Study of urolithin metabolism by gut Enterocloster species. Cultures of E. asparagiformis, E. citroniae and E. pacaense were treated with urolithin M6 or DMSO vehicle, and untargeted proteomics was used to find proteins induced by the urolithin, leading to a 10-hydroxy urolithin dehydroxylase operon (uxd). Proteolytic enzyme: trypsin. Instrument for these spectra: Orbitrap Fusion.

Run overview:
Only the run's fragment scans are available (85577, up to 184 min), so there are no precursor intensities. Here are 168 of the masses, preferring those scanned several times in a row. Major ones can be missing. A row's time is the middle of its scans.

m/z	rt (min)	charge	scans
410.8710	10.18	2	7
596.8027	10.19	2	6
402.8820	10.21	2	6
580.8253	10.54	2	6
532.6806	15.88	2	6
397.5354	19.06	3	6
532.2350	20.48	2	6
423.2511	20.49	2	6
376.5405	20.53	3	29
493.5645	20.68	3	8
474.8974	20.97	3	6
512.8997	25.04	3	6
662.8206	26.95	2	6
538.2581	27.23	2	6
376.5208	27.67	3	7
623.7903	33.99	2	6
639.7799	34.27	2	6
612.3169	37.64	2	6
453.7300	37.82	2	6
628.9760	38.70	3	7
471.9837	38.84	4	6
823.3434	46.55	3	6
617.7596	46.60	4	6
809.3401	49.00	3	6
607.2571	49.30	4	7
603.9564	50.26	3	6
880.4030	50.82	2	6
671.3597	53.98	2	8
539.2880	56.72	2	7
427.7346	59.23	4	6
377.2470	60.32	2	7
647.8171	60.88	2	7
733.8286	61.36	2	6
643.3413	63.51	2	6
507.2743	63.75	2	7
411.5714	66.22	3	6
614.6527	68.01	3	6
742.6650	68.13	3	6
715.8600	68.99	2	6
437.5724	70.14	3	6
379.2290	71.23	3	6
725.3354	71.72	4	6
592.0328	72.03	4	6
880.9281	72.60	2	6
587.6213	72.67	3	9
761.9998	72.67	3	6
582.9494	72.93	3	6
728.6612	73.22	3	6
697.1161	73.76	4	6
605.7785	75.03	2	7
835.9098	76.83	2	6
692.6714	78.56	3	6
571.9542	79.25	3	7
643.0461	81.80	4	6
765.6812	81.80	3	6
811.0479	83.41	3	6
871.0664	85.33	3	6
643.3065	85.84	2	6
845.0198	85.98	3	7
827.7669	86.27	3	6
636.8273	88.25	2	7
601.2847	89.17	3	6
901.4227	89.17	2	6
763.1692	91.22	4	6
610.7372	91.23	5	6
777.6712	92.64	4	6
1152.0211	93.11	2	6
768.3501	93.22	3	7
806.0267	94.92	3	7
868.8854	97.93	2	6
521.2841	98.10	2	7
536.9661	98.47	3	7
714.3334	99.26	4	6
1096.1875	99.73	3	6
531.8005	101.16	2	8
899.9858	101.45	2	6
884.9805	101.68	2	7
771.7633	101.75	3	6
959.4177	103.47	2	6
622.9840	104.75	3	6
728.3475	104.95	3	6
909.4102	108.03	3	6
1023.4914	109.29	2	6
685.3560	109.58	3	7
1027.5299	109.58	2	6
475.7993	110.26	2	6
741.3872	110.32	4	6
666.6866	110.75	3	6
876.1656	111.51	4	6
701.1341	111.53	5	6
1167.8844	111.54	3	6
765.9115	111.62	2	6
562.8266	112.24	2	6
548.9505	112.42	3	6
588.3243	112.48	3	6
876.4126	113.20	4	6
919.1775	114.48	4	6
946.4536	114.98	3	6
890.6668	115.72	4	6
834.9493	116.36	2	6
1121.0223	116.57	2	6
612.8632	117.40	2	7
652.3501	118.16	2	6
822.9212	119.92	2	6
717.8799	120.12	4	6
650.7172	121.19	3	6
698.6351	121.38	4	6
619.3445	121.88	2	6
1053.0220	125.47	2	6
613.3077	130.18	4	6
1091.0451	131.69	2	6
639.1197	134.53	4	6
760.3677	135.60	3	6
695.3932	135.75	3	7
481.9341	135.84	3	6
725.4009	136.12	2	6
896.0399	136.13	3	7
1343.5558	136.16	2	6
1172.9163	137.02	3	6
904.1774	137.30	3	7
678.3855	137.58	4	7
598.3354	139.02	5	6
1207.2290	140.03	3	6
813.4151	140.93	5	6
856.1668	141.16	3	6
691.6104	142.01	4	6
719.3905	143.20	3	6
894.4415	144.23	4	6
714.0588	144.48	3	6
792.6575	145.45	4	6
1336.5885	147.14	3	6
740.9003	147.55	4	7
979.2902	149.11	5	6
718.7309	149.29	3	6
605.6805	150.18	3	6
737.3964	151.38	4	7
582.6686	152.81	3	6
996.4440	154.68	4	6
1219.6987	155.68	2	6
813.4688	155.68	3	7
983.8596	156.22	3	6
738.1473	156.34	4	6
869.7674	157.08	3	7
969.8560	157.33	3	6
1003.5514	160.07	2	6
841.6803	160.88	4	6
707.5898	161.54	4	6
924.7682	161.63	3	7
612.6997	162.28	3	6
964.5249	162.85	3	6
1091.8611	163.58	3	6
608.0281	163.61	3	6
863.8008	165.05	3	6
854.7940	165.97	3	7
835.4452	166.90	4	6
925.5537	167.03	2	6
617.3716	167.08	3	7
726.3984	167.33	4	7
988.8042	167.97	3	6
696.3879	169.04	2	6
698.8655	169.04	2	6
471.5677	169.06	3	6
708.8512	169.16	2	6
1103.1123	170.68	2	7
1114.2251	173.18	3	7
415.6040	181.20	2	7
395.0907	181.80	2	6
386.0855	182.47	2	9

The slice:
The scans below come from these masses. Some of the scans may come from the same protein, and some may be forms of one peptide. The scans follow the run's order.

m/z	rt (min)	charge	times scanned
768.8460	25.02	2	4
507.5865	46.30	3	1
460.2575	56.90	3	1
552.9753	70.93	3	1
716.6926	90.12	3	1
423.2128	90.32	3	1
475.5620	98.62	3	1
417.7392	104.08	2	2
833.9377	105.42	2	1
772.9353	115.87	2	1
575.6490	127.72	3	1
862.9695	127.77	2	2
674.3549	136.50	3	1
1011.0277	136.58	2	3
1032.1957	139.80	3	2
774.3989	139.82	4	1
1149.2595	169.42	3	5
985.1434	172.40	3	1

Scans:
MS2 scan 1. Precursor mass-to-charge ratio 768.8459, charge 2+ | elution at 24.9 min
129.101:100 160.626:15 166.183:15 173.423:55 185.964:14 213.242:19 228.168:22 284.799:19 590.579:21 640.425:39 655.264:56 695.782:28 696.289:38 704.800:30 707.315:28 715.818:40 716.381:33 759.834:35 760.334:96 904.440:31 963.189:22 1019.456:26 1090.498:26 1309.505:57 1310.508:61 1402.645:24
What each peak is: -
Putative peptide: unidentified

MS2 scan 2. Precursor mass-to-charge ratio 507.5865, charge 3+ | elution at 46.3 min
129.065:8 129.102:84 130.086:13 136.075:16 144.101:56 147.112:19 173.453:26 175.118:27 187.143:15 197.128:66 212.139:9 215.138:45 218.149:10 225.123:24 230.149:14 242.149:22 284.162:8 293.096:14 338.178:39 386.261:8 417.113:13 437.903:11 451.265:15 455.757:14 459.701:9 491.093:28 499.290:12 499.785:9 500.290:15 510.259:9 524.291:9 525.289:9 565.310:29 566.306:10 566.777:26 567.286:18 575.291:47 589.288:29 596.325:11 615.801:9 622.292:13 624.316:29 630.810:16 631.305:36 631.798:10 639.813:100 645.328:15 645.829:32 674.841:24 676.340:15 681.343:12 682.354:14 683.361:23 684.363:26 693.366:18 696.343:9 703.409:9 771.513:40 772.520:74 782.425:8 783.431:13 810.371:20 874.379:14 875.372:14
What each peak is:
175.118: y1
338.178: y2
451.265: y3
565.310: y4
693.366: y5
575.291: y9^2+
639.813: y10^2+
676.340: y5-NH3
566.777: y9-NH3^2+
630.810: y10-H2O^2+
631.305: y10-NH3^2+
225.123: b2-H2O
624.316: b5-H2O
810.371: b7-H2O
215.138: a2
136.075: imm. Y
Putative peptide: EIENRGEQNIYR
Confidence: very strong, 99%
From: Metallophosphoesterase (WMQ36_13040, A0ABV1D666, Enterocloster hominis)

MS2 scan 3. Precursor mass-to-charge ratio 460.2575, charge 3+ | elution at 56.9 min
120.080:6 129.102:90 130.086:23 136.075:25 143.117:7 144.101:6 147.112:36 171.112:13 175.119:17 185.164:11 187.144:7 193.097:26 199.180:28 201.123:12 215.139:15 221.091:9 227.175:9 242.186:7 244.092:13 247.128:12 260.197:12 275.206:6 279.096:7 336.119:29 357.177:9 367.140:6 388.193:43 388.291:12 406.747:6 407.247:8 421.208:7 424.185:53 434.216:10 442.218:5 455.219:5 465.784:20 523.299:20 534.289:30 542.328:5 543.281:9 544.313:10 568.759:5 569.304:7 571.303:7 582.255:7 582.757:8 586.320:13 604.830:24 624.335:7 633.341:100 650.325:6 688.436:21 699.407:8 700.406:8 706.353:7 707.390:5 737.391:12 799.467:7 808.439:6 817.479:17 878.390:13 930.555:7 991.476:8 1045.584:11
What each peak is:
147.112: y1
275.206: y2
388.291: y3
688.436: y6
817.479: y7
930.555: y8
465.784: y8^2+
1045.584: y9
523.299: y9^2+
604.830: y10^2+
633.341: y11^2+
171.112: b2
991.476: b9
129.102: y1-H2O
130.086: y1-NH3
799.467: y7-H2O
624.335: y11-H2O^2+
143.117: a2
336.119: GYD internal
136.075: imm. Y
Putative peptide: IGYDLEGKDLKK
Confidence: very strong, 99%
From: adenosine deaminase (add, A0AA41FEF5, Enterocloster citroniae)

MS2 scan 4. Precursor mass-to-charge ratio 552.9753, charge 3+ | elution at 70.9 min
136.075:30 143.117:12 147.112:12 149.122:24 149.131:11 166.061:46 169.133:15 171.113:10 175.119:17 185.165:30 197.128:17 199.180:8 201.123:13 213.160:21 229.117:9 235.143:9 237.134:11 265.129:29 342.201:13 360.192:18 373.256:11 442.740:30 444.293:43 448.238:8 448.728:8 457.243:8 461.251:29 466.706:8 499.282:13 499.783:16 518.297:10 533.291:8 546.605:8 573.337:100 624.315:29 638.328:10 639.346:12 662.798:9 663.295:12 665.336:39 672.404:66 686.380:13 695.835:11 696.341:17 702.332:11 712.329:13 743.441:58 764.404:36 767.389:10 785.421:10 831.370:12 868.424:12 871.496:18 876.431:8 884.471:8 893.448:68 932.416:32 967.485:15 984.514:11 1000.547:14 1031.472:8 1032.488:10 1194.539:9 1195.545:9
What each peak is:
175.119: y1
373.256: y3
444.293: y4
573.337: y5
672.404: y6
743.441: y7
871.496: y8
1000.547: y9
785.421: b7
457.243: b8^2+
984.514: b9
639.346: b6-NH3
448.238: b8-H2O^2+
448.728: b8-NH3^2+
967.485: b9-NH3
533.291: b10-H2O^2+
Putative peptide: QKGLTQEQAVEAVVR via the M+1 peak
Confidence: very strong, 99%
From: adenosine deaminase (add, A0AA41FEF5, Enterocloster citroniae)

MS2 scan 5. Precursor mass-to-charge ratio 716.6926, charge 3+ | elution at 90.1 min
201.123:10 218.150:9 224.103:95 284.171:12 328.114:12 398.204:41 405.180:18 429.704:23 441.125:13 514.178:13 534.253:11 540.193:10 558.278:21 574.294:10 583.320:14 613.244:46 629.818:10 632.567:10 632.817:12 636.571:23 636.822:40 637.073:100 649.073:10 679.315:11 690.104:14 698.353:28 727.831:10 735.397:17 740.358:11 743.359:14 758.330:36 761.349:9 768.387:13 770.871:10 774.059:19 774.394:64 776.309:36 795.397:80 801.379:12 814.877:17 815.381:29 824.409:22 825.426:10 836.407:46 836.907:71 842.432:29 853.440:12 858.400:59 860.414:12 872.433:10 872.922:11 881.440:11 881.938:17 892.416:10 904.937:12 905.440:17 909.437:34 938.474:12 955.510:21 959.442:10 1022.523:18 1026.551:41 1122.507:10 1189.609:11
What each peak is:
405.180: y3
761.349: y7
858.400: y8
429.704: y8^2+
959.442: y9
1122.507: y10
842.432: b8
955.510: b9
1026.551: b10
1189.609: b11
872.433: b17^2+
824.409: b8-H2O
825.426: b8-NH3
938.474: b9-NH3
636.822: b12-H2O^2+
Putative peptide: VASREDLALAYTPGVAEPC[+58.0055]K
Confidence: strong, 90%
From: Malate dehydrogenase (Oxaloacetate-decarboxylating) (ABID13_000037, A0A3E2VGM9, Enterocloster citroniae)

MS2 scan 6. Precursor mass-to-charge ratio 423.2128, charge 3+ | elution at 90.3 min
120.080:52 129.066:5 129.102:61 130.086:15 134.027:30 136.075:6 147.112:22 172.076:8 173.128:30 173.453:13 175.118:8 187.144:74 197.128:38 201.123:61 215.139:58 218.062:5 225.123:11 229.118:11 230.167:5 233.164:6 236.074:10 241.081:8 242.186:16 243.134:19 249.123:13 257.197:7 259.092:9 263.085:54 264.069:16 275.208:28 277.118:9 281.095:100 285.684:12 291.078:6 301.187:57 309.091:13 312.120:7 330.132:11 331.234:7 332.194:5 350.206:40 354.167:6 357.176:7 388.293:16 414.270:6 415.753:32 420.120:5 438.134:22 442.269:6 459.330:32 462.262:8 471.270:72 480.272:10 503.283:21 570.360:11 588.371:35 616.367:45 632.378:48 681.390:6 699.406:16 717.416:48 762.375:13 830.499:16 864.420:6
What each peak is:
147.112: y1
275.208: y2
388.293: y3
459.330: y4
230.167: y4^2+
588.371: y5
717.416: y6
830.499: y7
415.753: y7^2+
480.272: y8^2+
309.091: b2
438.134: b3
129.102: y1-H2O
130.086: y1-NH3
257.197: y2-H2O
570.360: y5-H2O
285.684: y5-H2O^2+
699.406: y6-H2O
350.206: y6-H2O^2+
471.270: y8-H2O^2+
291.078: b2-H2O
420.120: b3-H2O
134.027: a1
281.095: a2
215.139: EI-CO internal
225.123: EI-H2O internal
241.081: EE-H2O internal
242.186: LK internal
243.134: EI internal
249.123: FE-CO internal
259.092: EE internal
277.118: FE internal
312.120: EEA-H2O internal
330.132: EEA internal
442.269: EALK internal
120.080: imm. F
Putative peptide: C[+58.0055]FEIEEALKK
Confidence: strong, 90%
From: a variant or close relative of Malate dehydrogenase (Oxaloacetate-decarboxylating) (ABID13_000037, A0A3E2VGM9, Enterocloster citroniae)

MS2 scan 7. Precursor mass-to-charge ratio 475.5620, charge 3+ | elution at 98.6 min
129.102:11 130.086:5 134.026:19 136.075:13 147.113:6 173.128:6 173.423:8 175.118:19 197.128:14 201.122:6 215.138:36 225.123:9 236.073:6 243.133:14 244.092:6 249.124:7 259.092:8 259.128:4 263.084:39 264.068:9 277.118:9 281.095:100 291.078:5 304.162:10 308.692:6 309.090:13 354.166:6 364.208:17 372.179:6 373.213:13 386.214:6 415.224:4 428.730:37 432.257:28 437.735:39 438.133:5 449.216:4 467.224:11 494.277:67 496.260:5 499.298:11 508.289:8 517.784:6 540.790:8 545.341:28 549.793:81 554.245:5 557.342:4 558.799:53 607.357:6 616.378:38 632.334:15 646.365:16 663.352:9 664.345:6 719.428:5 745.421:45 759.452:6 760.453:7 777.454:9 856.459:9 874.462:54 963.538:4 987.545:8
What each peak is:
175.118: y1
304.162: y2
432.257: y3
545.341: y4
616.378: y5
308.692: y5^2+
745.421: y6
373.213: y6^2+
874.462: y7
437.735: y7^2+
987.545: y8
494.277: y8^2+
558.799: y9^2+
632.334: y10^2+
309.090: b2
438.133: b3
364.208: y6-H2O^2+
856.459: y7-H2O
428.730: y7-H2O^2+
549.793: y9-H2O^2+
291.078: b2-H2O
134.026: a1
281.095: a2
215.138: EI-CO internal
225.123: EI-H2O internal
243.133: EI internal
249.124: FE-CO internal
259.092: EE internal
277.118: FE internal
354.166: EIE-H2O internal
372.179: EIE internal
Putative peptide: C[+58.0055]FEIEEALKER
Confidence: strong, 90%
From: Malate dehydrogenase (Oxaloacetate-decarboxylating) (ABID13_000037, A0A3E2VGM9, Enterocloster citroniae)

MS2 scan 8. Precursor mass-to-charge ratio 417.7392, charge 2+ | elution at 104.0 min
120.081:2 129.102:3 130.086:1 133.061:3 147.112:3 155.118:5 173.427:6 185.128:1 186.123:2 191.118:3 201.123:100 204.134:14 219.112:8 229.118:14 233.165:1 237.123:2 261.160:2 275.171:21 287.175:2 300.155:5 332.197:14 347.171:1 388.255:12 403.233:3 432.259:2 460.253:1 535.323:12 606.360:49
What each peak is:
147.112: y1
388.255: y3
535.323: y4
606.360: y5
229.118: b2
300.155: b3
129.102: y1-H2O
130.086: y1-NH3
201.123: a2
191.118: AF-CO internal
219.112: AF internal
347.171: AFQ internal
460.253: AFQI internal
120.081: imm. F
Putative peptide: LDAFQIK
Confidence: moderate, 65%
From: Peptidase, M56 family (CLOSTASPAR_02486, C0CZQ9, [Clostridium] asparagiforme), if the peptide is right

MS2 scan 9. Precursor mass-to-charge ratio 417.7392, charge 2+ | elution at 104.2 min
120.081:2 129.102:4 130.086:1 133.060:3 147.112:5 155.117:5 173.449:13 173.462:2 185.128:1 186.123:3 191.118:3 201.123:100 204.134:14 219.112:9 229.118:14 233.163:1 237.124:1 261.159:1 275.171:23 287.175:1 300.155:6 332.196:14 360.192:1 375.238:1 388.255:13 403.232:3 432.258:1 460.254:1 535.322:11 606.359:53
What each peak is:
147.112: y1
388.255: y3
535.322: y4
606.359: y5
229.118: b2
300.155: b3
129.102: y1-H2O
130.086: y1-NH3
201.123: a2
191.118: AF-CO internal
219.112: AF internal
460.254: AFQI internal
120.081: imm. F
Putative peptide: LDAFQIK
Confidence: weak, 60%
From: Peptidase, M56 family (CLOSTASPAR_02486, C0CZQ9, [Clostridium] asparagiforme), if the peptide is right

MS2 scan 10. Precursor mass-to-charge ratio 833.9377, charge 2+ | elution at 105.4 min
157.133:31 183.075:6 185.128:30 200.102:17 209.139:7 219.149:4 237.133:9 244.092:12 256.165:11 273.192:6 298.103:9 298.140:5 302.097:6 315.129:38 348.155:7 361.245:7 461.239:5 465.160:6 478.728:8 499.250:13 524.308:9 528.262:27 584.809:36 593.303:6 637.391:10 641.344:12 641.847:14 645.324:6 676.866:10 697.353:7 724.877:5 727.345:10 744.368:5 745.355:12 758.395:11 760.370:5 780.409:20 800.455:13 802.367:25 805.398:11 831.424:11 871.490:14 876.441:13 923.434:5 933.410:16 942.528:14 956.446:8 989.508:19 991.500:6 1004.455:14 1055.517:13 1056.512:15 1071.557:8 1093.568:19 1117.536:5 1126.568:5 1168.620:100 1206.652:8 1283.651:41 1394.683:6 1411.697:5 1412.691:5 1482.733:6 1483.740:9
What each peak is:
361.245: y3
524.308: y4
637.391: y5
800.455: y6
871.490: y7
942.528: y8
1071.557: y9
1168.620: y10
584.809: y10^2+
1283.651: y11
1411.697: y12
1482.733: y13
185.128: b2
256.165: b3
499.250: b5
1394.683: y12-NH3
697.353: y12-H2O^2+
157.133: a2
200.102: AQ internal
244.092: QD internal
298.140: PEA internal
315.129: AQD internal
645.324: PEAAYL internal
1412.691: y12 isotope
1483.740: y13 isotope
Putative peptide: AIAQDPEAAYLYTIK
Confidence: very strong, 99%
From: Malate dehydrogenase (Oxaloacetate-decarboxylating) (ABID13_000037, A0A3E2VGM9, Enterocloster citroniae)

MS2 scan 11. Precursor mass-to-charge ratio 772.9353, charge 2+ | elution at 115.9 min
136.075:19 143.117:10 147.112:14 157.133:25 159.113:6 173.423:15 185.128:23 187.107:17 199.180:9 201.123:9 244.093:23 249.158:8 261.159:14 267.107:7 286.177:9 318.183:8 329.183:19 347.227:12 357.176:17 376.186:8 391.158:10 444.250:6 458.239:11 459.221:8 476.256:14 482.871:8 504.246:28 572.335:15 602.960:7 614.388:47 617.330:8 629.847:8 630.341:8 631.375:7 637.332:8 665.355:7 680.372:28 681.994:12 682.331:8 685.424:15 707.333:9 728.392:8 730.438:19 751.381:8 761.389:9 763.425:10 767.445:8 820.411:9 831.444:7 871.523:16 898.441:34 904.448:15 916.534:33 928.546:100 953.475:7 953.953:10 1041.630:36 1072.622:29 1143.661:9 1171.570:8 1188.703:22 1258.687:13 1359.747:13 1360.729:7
What each peak is:
147.112: y1
347.227: y3
614.388: y6
685.424: y7
871.523: y9
928.546: y10
1041.630: y11
1188.703: y12
244.093: b3
357.176: b4
504.246: b5
617.330: b6
329.183: a4
318.183: FIG internal
376.186: DIF internal
Putative peptide: GADIFIGVSAPGIVTK
Confidence: very strong, 99%
From: a variant or close relative of Malate dehydrogenase (Oxaloacetate-decarboxylating) (ABID13_000037, A0A3E2VGM9, Enterocloster citroniae)

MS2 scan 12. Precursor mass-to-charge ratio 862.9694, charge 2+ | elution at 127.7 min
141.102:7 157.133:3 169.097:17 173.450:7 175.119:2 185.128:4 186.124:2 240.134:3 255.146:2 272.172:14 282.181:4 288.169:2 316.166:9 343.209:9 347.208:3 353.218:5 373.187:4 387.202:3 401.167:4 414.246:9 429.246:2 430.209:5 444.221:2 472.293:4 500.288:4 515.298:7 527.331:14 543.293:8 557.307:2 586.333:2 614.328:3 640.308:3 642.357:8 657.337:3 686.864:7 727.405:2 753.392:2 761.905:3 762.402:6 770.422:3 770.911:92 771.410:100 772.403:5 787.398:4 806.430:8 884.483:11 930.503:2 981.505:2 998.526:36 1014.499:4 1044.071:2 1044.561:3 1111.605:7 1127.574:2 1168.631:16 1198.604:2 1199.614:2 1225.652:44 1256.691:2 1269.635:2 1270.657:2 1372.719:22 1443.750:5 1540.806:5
What each peak is:
175.119: y1
272.172: y2
343.209: y3
414.246: y4
527.331: y5
642.357: y6
884.483: y8
998.526: y9
1111.605: y10
1168.631: y11
1225.652: y12
1372.719: y13
686.864: y13^2+
1443.750: y14
1540.806: y15
770.911: y15^2+
806.430: y16^2+
185.128: b2
282.181: b3
353.218: b4
500.288: b5
557.307: b6
614.328: b7
727.405: b8
1198.604: b12
255.146: y2-NH3
753.392: y7-H2O
981.505: y9-NH3
761.905: y15-H2O^2+
762.402: y15-NH3^2+
157.133: a2
472.293: a5
586.333: a7
141.102: AP-CO internal
169.097: AP internal
240.134: APA internal
316.166: PAF internal
373.187: PAFG internal
387.202: APAF internal
430.209: PAFGG internal
543.293: PAFGGI internal
771.410: y15^2+ isotope
1199.614: b12 isotope
Putative peptide: IAPAFGGINLEDIAAPR
Confidence: very strong, 99%
From: Malate dehydrogenase (Oxaloacetate-decarboxylating) (ABID13_000037, A0A3E2VGM9, Enterocloster citroniae)

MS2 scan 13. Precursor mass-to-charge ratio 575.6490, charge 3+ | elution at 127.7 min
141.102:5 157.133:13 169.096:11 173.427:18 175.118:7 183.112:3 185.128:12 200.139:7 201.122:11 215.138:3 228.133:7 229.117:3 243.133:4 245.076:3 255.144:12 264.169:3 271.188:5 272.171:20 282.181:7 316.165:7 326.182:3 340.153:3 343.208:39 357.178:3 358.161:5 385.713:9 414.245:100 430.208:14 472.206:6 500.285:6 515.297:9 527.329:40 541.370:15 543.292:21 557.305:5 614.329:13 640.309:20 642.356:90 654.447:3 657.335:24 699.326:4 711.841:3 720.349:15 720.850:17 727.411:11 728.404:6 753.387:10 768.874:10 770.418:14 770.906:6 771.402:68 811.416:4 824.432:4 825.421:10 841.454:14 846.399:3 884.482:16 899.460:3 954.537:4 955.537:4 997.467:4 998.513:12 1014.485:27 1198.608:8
The same neutral mass as scan 12, at another charge and at about the same time. Shared peaks include that scan's y1, y2, y3, y4, y5, y6, y8 and y15^2+.
What each peak is:
175.118: y1
272.171: y2
343.208: y3
414.245: y4
527.329: y5
264.169: y5^2+
642.356: y6
771.402: y7
884.482: y8
770.906: y15^2+
185.128: b2
282.181: b3
500.285: b5
557.305: b6
614.329: b7
727.411: b8
841.454: b9
954.537: b10
1198.608: b12
255.144: y2-NH3
326.182: y3-NH3
753.387: y7-H2O
824.432: b9-NH3
157.133: a2
141.102: AP-CO internal
169.096: AP internal
200.139: IN-CO internal
201.122: DI-CO internal
215.138: LE-CO internal
228.133: IN internal
229.117: DI internal
243.133: LE internal
245.076: ED internal
316.165: PAF internal
357.178: NLE internal
358.161: LED internal
430.208: PAFGG internal
472.206: NLED internal
543.292: PAFGGI internal
955.537: b10 isotope
Putative peptide: IAPAFGGINLEDIAAPR
Confidence: very strong, 99%
From: Malate dehydrogenase (Oxaloacetate-decarboxylating) (ABID13_000037, A0A3E2VGM9, Enterocloster citroniae)

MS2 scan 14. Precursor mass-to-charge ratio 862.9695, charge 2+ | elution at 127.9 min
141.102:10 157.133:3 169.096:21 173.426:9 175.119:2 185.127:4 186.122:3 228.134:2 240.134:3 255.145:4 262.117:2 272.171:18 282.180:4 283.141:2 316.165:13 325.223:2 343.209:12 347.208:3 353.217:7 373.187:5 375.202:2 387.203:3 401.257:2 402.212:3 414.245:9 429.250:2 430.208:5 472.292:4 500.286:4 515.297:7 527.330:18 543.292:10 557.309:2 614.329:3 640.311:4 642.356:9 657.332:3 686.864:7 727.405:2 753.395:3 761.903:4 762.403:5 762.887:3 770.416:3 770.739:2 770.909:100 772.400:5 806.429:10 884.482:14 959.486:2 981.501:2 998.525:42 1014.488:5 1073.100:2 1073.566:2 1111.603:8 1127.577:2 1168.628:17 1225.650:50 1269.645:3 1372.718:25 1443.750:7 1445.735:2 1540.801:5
Same precursor as scan 12 and at about the same time. Shared peaks include that scan's y11, y12, y13, y13^2+, y14, y15, y15^2+ and y16^2+.
What each peak is:
175.119: y1
272.171: y2
343.209: y3
414.245: y4
527.330: y5
642.356: y6
884.482: y8
998.525: y9
1111.603: y10
1168.628: y11
1225.650: y12
1372.718: y13
686.864: y13^2+
1443.750: y14
1540.801: y15
770.909: y15^2+
806.429: y16^2+
185.127: b2
282.180: b3
353.217: b4
500.286: b5
557.309: b6
614.329: b7
727.405: b8
255.145: y2-NH3
981.501: y9-NH3
761.903: y15-H2O^2+
157.133: a2
325.223: a4
472.292: a5
141.102: AP-CO internal
169.096: AP internal
228.134: IN internal
240.134: APA internal
262.117: FGG internal
316.165: PAF internal
373.187: PAFG internal
375.202: FGGI internal
387.203: APAF internal
430.208: PAFGG internal
543.292: PAFGGI internal
762.403: y15-H2O^2+ isotope
Putative peptide: IAPAFGGINLEDIAAPR
Confidence: very strong, 99%
From: Malate dehydrogenase (Oxaloacetate-decarboxylating) (ABID13_000037, A0A3E2VGM9, Enterocloster citroniae)

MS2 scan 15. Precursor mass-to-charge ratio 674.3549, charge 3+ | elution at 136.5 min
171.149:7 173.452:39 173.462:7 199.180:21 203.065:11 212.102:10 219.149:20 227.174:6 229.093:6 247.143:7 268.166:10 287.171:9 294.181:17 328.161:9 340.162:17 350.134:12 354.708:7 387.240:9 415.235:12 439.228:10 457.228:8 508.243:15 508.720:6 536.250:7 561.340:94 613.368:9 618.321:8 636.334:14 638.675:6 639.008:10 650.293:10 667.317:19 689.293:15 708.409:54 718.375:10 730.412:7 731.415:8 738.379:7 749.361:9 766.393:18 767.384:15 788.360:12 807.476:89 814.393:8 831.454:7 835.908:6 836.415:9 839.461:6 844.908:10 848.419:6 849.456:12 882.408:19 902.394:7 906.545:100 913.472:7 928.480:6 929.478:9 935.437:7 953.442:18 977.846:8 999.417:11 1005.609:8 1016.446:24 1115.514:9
What each peak is:
294.181: y2
561.340: y5
708.409: y6
354.708: y6^2+
807.476: y7
906.545: y8
1005.609: y9
203.065: b2
350.134: b3
689.293: b6
788.360: b7
902.394: b8
1016.446: b9
1115.514: b10
999.417: b9-NH3
212.102: PN internal
219.149: VF-CO internal
229.093: NN internal
247.143: VF internal
268.166: PGI internal
328.161: VNN internal
340.162: PNQ internal
415.235: FPGI internal
439.228: PNQV internal
667.317: PNQVNN internal
Putative peptide: SDFPNQVNNVVVFPGIFK
Confidence: very strong, 99%
From: Malate dehydrogenase (Oxaloacetate-decarboxylating) (ABID13_000037, A0A3E2VGM9, Enterocloster citroniae)

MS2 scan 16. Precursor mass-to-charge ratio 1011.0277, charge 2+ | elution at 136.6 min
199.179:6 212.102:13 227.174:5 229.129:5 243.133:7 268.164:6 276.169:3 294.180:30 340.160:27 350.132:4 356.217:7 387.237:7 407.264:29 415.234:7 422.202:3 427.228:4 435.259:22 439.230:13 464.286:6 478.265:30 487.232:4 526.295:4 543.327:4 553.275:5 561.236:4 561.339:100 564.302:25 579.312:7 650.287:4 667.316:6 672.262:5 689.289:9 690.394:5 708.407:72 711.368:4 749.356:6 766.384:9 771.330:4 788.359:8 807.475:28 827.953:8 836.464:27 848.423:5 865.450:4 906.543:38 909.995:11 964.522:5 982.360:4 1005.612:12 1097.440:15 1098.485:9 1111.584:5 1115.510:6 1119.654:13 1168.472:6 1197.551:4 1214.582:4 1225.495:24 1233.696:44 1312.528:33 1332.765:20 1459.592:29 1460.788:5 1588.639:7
Same neutral mass as scan 15, in a different charge state and at about the same time. Recurring here: that scan's b7, b10, y2, y5, y6, y7, y8 and y9.
What each peak is:
294.180: y2
407.264: y3
464.286: y4
561.339: y5
708.407: y6
807.475: y7
906.543: y8
1005.612: y9
1119.654: y10
1233.696: y11
1332.765: y12
836.464: y15^2+
909.995: y16^2+
350.132: b3
689.289: b6
788.359: b7
1115.510: b10
1214.582: b11
276.169: y2-H2O
827.953: y15-NH3^2+
672.262: b6-NH3
771.330: b7-NH3
1098.485: b10-NH3
1197.551: b11-NH3
212.102: PN internal
268.164: PGI internal
340.160: PNQ internal
415.234: FPGI internal
427.228: VNNV internal
439.230: PNQV internal
487.232: FPNQ internal
553.275: PNQVN internal
667.316: PNQVNN internal
Putative peptide: SDFPNQVNNVVVFPGIFK
Confidence: very strong, 99%
From: Malate dehydrogenase (Oxaloacetate-decarboxylating) (ABID13_000037, A0A3E2VGM9, Enterocloster citroniae)

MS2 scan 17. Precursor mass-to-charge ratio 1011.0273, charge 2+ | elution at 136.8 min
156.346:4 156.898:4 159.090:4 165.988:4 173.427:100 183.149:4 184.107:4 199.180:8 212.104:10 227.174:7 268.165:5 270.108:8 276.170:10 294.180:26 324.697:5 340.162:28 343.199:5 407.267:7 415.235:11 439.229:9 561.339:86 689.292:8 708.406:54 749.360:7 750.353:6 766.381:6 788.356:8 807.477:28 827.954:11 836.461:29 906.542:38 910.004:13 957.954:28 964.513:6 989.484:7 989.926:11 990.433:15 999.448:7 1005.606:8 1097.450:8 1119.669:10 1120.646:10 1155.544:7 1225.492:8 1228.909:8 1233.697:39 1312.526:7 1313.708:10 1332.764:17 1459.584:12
The same precursor as scan 16 and at about the same time. The peaks in common include that scan's y6, y7, y8, y9, y11, y12, y15^2+ and y16^2+.
What each peak is:
294.180: y2
407.267: y3
561.339: y5
708.406: y6
807.477: y7
906.542: y8
1005.606: y9
1233.697: y11
1332.764: y12
836.461: y15^2+
910.004: y16^2+
689.292: b6
788.356: b7
276.170: y2-H2O
827.954: y15-NH3^2+
184.107: PN-CO internal
212.104: PN internal
268.165: PGI internal
340.162: PNQ internal
415.235: FPGI internal
439.229: PNQV internal
Putative peptide: SDFPNQVNNVVVFPGIFK
Confidence: very strong, 99%
From: Malate dehydrogenase (Oxaloacetate-decarboxylating) (ABID13_000037, A0A3E2VGM9, Enterocloster citroniae)

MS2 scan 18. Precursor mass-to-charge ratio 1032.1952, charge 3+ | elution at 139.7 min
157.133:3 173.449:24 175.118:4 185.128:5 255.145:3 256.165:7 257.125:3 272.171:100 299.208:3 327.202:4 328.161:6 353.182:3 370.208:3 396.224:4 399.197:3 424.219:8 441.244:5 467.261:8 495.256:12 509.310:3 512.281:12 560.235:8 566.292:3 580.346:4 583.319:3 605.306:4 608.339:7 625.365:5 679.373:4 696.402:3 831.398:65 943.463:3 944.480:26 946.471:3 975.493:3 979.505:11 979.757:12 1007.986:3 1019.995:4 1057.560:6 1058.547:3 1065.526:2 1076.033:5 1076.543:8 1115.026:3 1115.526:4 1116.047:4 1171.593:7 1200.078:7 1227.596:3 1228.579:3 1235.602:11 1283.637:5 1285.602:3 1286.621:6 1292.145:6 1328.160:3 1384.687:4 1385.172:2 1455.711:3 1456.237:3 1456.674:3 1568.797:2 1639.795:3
What each peak is:
175.118: y1
272.171: y2
605.306: y5
831.398: y7
944.480: y8
1057.560: y9
1171.593: y10
1286.621: y11
943.463: y16^2+
1007.986: y17^2+
1115.026: y19^2+
1200.078: y21^2+
1235.602: y22^2+
1292.145: y23^2+
1384.687: y25^2+
1455.711: y27^2+
185.128: b2
256.165: b3
327.202: b4
441.244: b5
512.281: b6
625.365: b7
696.402: b8
1076.033: b21^2+
255.145: y2-NH3
1283.637: y23-NH3^2+
424.219: b5-NH3
495.256: b6-NH3
608.339: b7-NH3
679.373: b8-NH3
157.133: a2
299.208: a4
257.125: AAN internal
328.161: AAAN internal
370.208: ANAI internal
560.235: PEAFD internal
1076.543: b21^2+ isotope
1115.526: y19^2+ isotope
Putative peptide: LAAANAIAGLVDEKDLNEDNILPEAFDPR
Confidence: very strong, 99%
From: Malate dehydrogenase (Oxaloacetate-decarboxylating) (ABID13_000037, A0A3E2VGM9, Enterocloster citroniae)

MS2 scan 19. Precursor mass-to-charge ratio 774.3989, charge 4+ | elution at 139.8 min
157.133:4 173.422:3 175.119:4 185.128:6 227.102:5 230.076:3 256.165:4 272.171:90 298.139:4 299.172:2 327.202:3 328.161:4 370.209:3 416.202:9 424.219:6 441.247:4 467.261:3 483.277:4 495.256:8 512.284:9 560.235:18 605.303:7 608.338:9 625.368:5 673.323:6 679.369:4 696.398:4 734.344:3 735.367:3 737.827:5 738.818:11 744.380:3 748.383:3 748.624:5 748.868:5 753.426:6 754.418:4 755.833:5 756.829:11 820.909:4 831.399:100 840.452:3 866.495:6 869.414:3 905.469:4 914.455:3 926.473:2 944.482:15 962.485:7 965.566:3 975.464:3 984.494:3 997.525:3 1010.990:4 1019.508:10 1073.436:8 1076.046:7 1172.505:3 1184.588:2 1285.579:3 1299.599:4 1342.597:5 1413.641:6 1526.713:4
Same neutral mass as scan 18, at another charge and at about the same time. Shared peaks include that scan's b7, b8, b21^2+, y1, y2, y5, y7 and y8.
What each peak is:
175.119: y1
272.171: y2
605.303: y5
734.344: y6
831.399: y7
416.202: y7^2+
944.482: y8
185.128: b2
256.165: b3
327.202: b4
441.247: b5
512.284: b6
625.368: b7
696.398: b8
753.426: b9
965.566: b11
840.452: b17^2+
962.485: b19^2+
1019.508: b20^2+
1076.046: b21^2+
926.473: y8-H2O
424.219: b5-NH3
495.256: b6-NH3
608.338: b7-NH3
679.369: b8-NH3
1010.990: b20-NH3^2+
157.133: a2
227.102: PE internal
230.076: DN internal
298.139: PEA internal
299.172: NAI internal
328.161: AAAN internal
370.209: ANAI internal
560.235: PEAFD internal
Putative peptide: LAAANAIAGLVDEKDLNEDNILPEAFDPR
Confidence: very strong, 99%
From: Malate dehydrogenase (Oxaloacetate-decarboxylating) (ABID13_000037, A0A3E2VGM9, Enterocloster citroniae)

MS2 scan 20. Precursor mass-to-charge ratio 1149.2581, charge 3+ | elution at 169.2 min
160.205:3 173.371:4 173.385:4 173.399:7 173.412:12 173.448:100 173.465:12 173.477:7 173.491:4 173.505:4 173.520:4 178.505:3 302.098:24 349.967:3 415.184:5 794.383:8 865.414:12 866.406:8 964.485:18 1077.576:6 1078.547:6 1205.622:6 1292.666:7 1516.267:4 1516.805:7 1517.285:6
What each peak is: -
Putative peptide: none found

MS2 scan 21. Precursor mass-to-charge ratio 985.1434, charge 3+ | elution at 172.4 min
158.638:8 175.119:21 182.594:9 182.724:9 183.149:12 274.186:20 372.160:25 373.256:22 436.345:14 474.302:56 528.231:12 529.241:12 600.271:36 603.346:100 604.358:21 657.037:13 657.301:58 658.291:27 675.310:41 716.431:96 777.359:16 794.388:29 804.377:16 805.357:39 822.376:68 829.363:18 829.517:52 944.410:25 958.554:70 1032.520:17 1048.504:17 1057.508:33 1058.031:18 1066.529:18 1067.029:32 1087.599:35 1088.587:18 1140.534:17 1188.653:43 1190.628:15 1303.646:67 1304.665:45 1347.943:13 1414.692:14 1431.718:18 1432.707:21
What each peak is:
175.119: y1
274.186: y2
373.256: y3
474.302: y4
603.346: y5
716.431: y6
829.517: y7
958.554: y8
1087.599: y9
1188.653: y10
1431.718: y12
1066.529: y18^2+
675.310: b7
822.376: b8
1032.520: b10
1414.692: y12-NH3
1057.508: y18-H2O^2+
657.301: b7-H2O
658.291: b7-NH3
804.377: b8-H2O
805.357: b8-NH3
794.388: a8
372.160: PIC[+58.0055] internal
600.271: PIC[+58.0055]LD internal
1067.029: y18^2+ isotope
Putative peptide: EFGGVNAFPIC[+58.0055]LDTQDTEEIIETVVR
Confidence: strong, 90%
From: Malate dehydrogenase (Oxaloacetate-decarboxylating) (ABID13_000037, A0A3E2VGM9, Enterocloster citroniae)

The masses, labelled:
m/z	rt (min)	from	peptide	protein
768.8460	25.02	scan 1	not assigned	-
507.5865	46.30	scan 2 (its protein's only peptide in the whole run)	EIENRGEQNIYR	Metallophosphoesterase (A0ABV1D666) (rests on one peptide)
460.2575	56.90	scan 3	IGYDLEGKDLKK	add
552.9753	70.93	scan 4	QKGLTQEQAVEAVVR via the M+1 peak	add
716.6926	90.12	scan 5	VASREDLALAYTPGVAEPC[+58.0055]K	Malate dehydrogenase (Oxaloacetate-decarboxylating) (A0A3E2VGM9)
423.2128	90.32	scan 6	C[+58.0055]FEIEEALKK	a variant or close relative of Malate dehydrogenase (Oxaloacetate-decarboxylating) (A0A3E2VGM9)
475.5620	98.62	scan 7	C[+58.0055]FEIEEALKER	Malate dehydrogenase (Oxaloacetate-decarboxylating) (A0A3E2VGM9)
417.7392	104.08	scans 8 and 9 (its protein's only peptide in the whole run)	LDAFQIK (uncertain)	Peptidase, M56 family (C0CZQ9), if the peptide is right (rests on one peptide)
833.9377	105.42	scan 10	AIAQDPEAAYLYTIK	Malate dehydrogenase (Oxaloacetate-decarboxylating) (A0A3E2VGM9)
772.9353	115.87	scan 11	GADIFIGVSAPGIVTK	a variant or close relative of Malate dehydrogenase (Oxaloacetate-decarboxylating) (A0A3E2VGM9)
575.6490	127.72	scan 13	IAPAFGGINLEDIAAPR	Malate dehydrogenase (Oxaloacetate-decarboxylating) (A0A3E2VGM9)
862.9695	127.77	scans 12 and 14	IAPAFGGINLEDIAAPR	Malate dehydrogenase (Oxaloacetate-decarboxylating) (A0A3E2VGM9)
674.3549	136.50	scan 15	SDFPNQVNNVVVFPGIFK	Malate dehydrogenase (Oxaloacetate-decarboxylating) (A0A3E2VGM9)
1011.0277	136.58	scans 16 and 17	SDFPNQVNNVVVFPGIFK	Malate dehydrogenase (Oxaloacetate-decarboxylating) (A0A3E2VGM9)
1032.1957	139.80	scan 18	LAAANAIAGLVDEKDLNEDNILPEAFDPR	Malate dehydrogenase (Oxaloacetate-decarboxylating) (A0A3E2VGM9)
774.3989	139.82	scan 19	LAAANAIAGLVDEKDLNEDNILPEAFDPR	Malate dehydrogenase (Oxaloacetate-decarboxylating) (A0A3E2VGM9)
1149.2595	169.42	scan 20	not assigned	-
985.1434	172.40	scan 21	EFGGVNAFPIC[+58.0055]LDTQDTEEIIETVVR	Malate dehydrogenase (Oxaloacetate-decarboxylating) (A0A3E2VGM9)

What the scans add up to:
- Scans 3 and 4: 2 peptides of adenosine deaminase (add, A0AA41FEF5, Enterocloster citroniae). These scans cover residues 28-39 and 100-114 of its 331 residues.
- Scans 5, 6, 7, 10, 11, 12, 13, 14, 15, 16, 17, 18, 19 and 21: 9 peptides of Malate dehydrogenase (Oxaloacetate-decarboxylating) (ABID13_000037, A0A3E2VGM9, Enterocloster citroniae) or of its close relatives.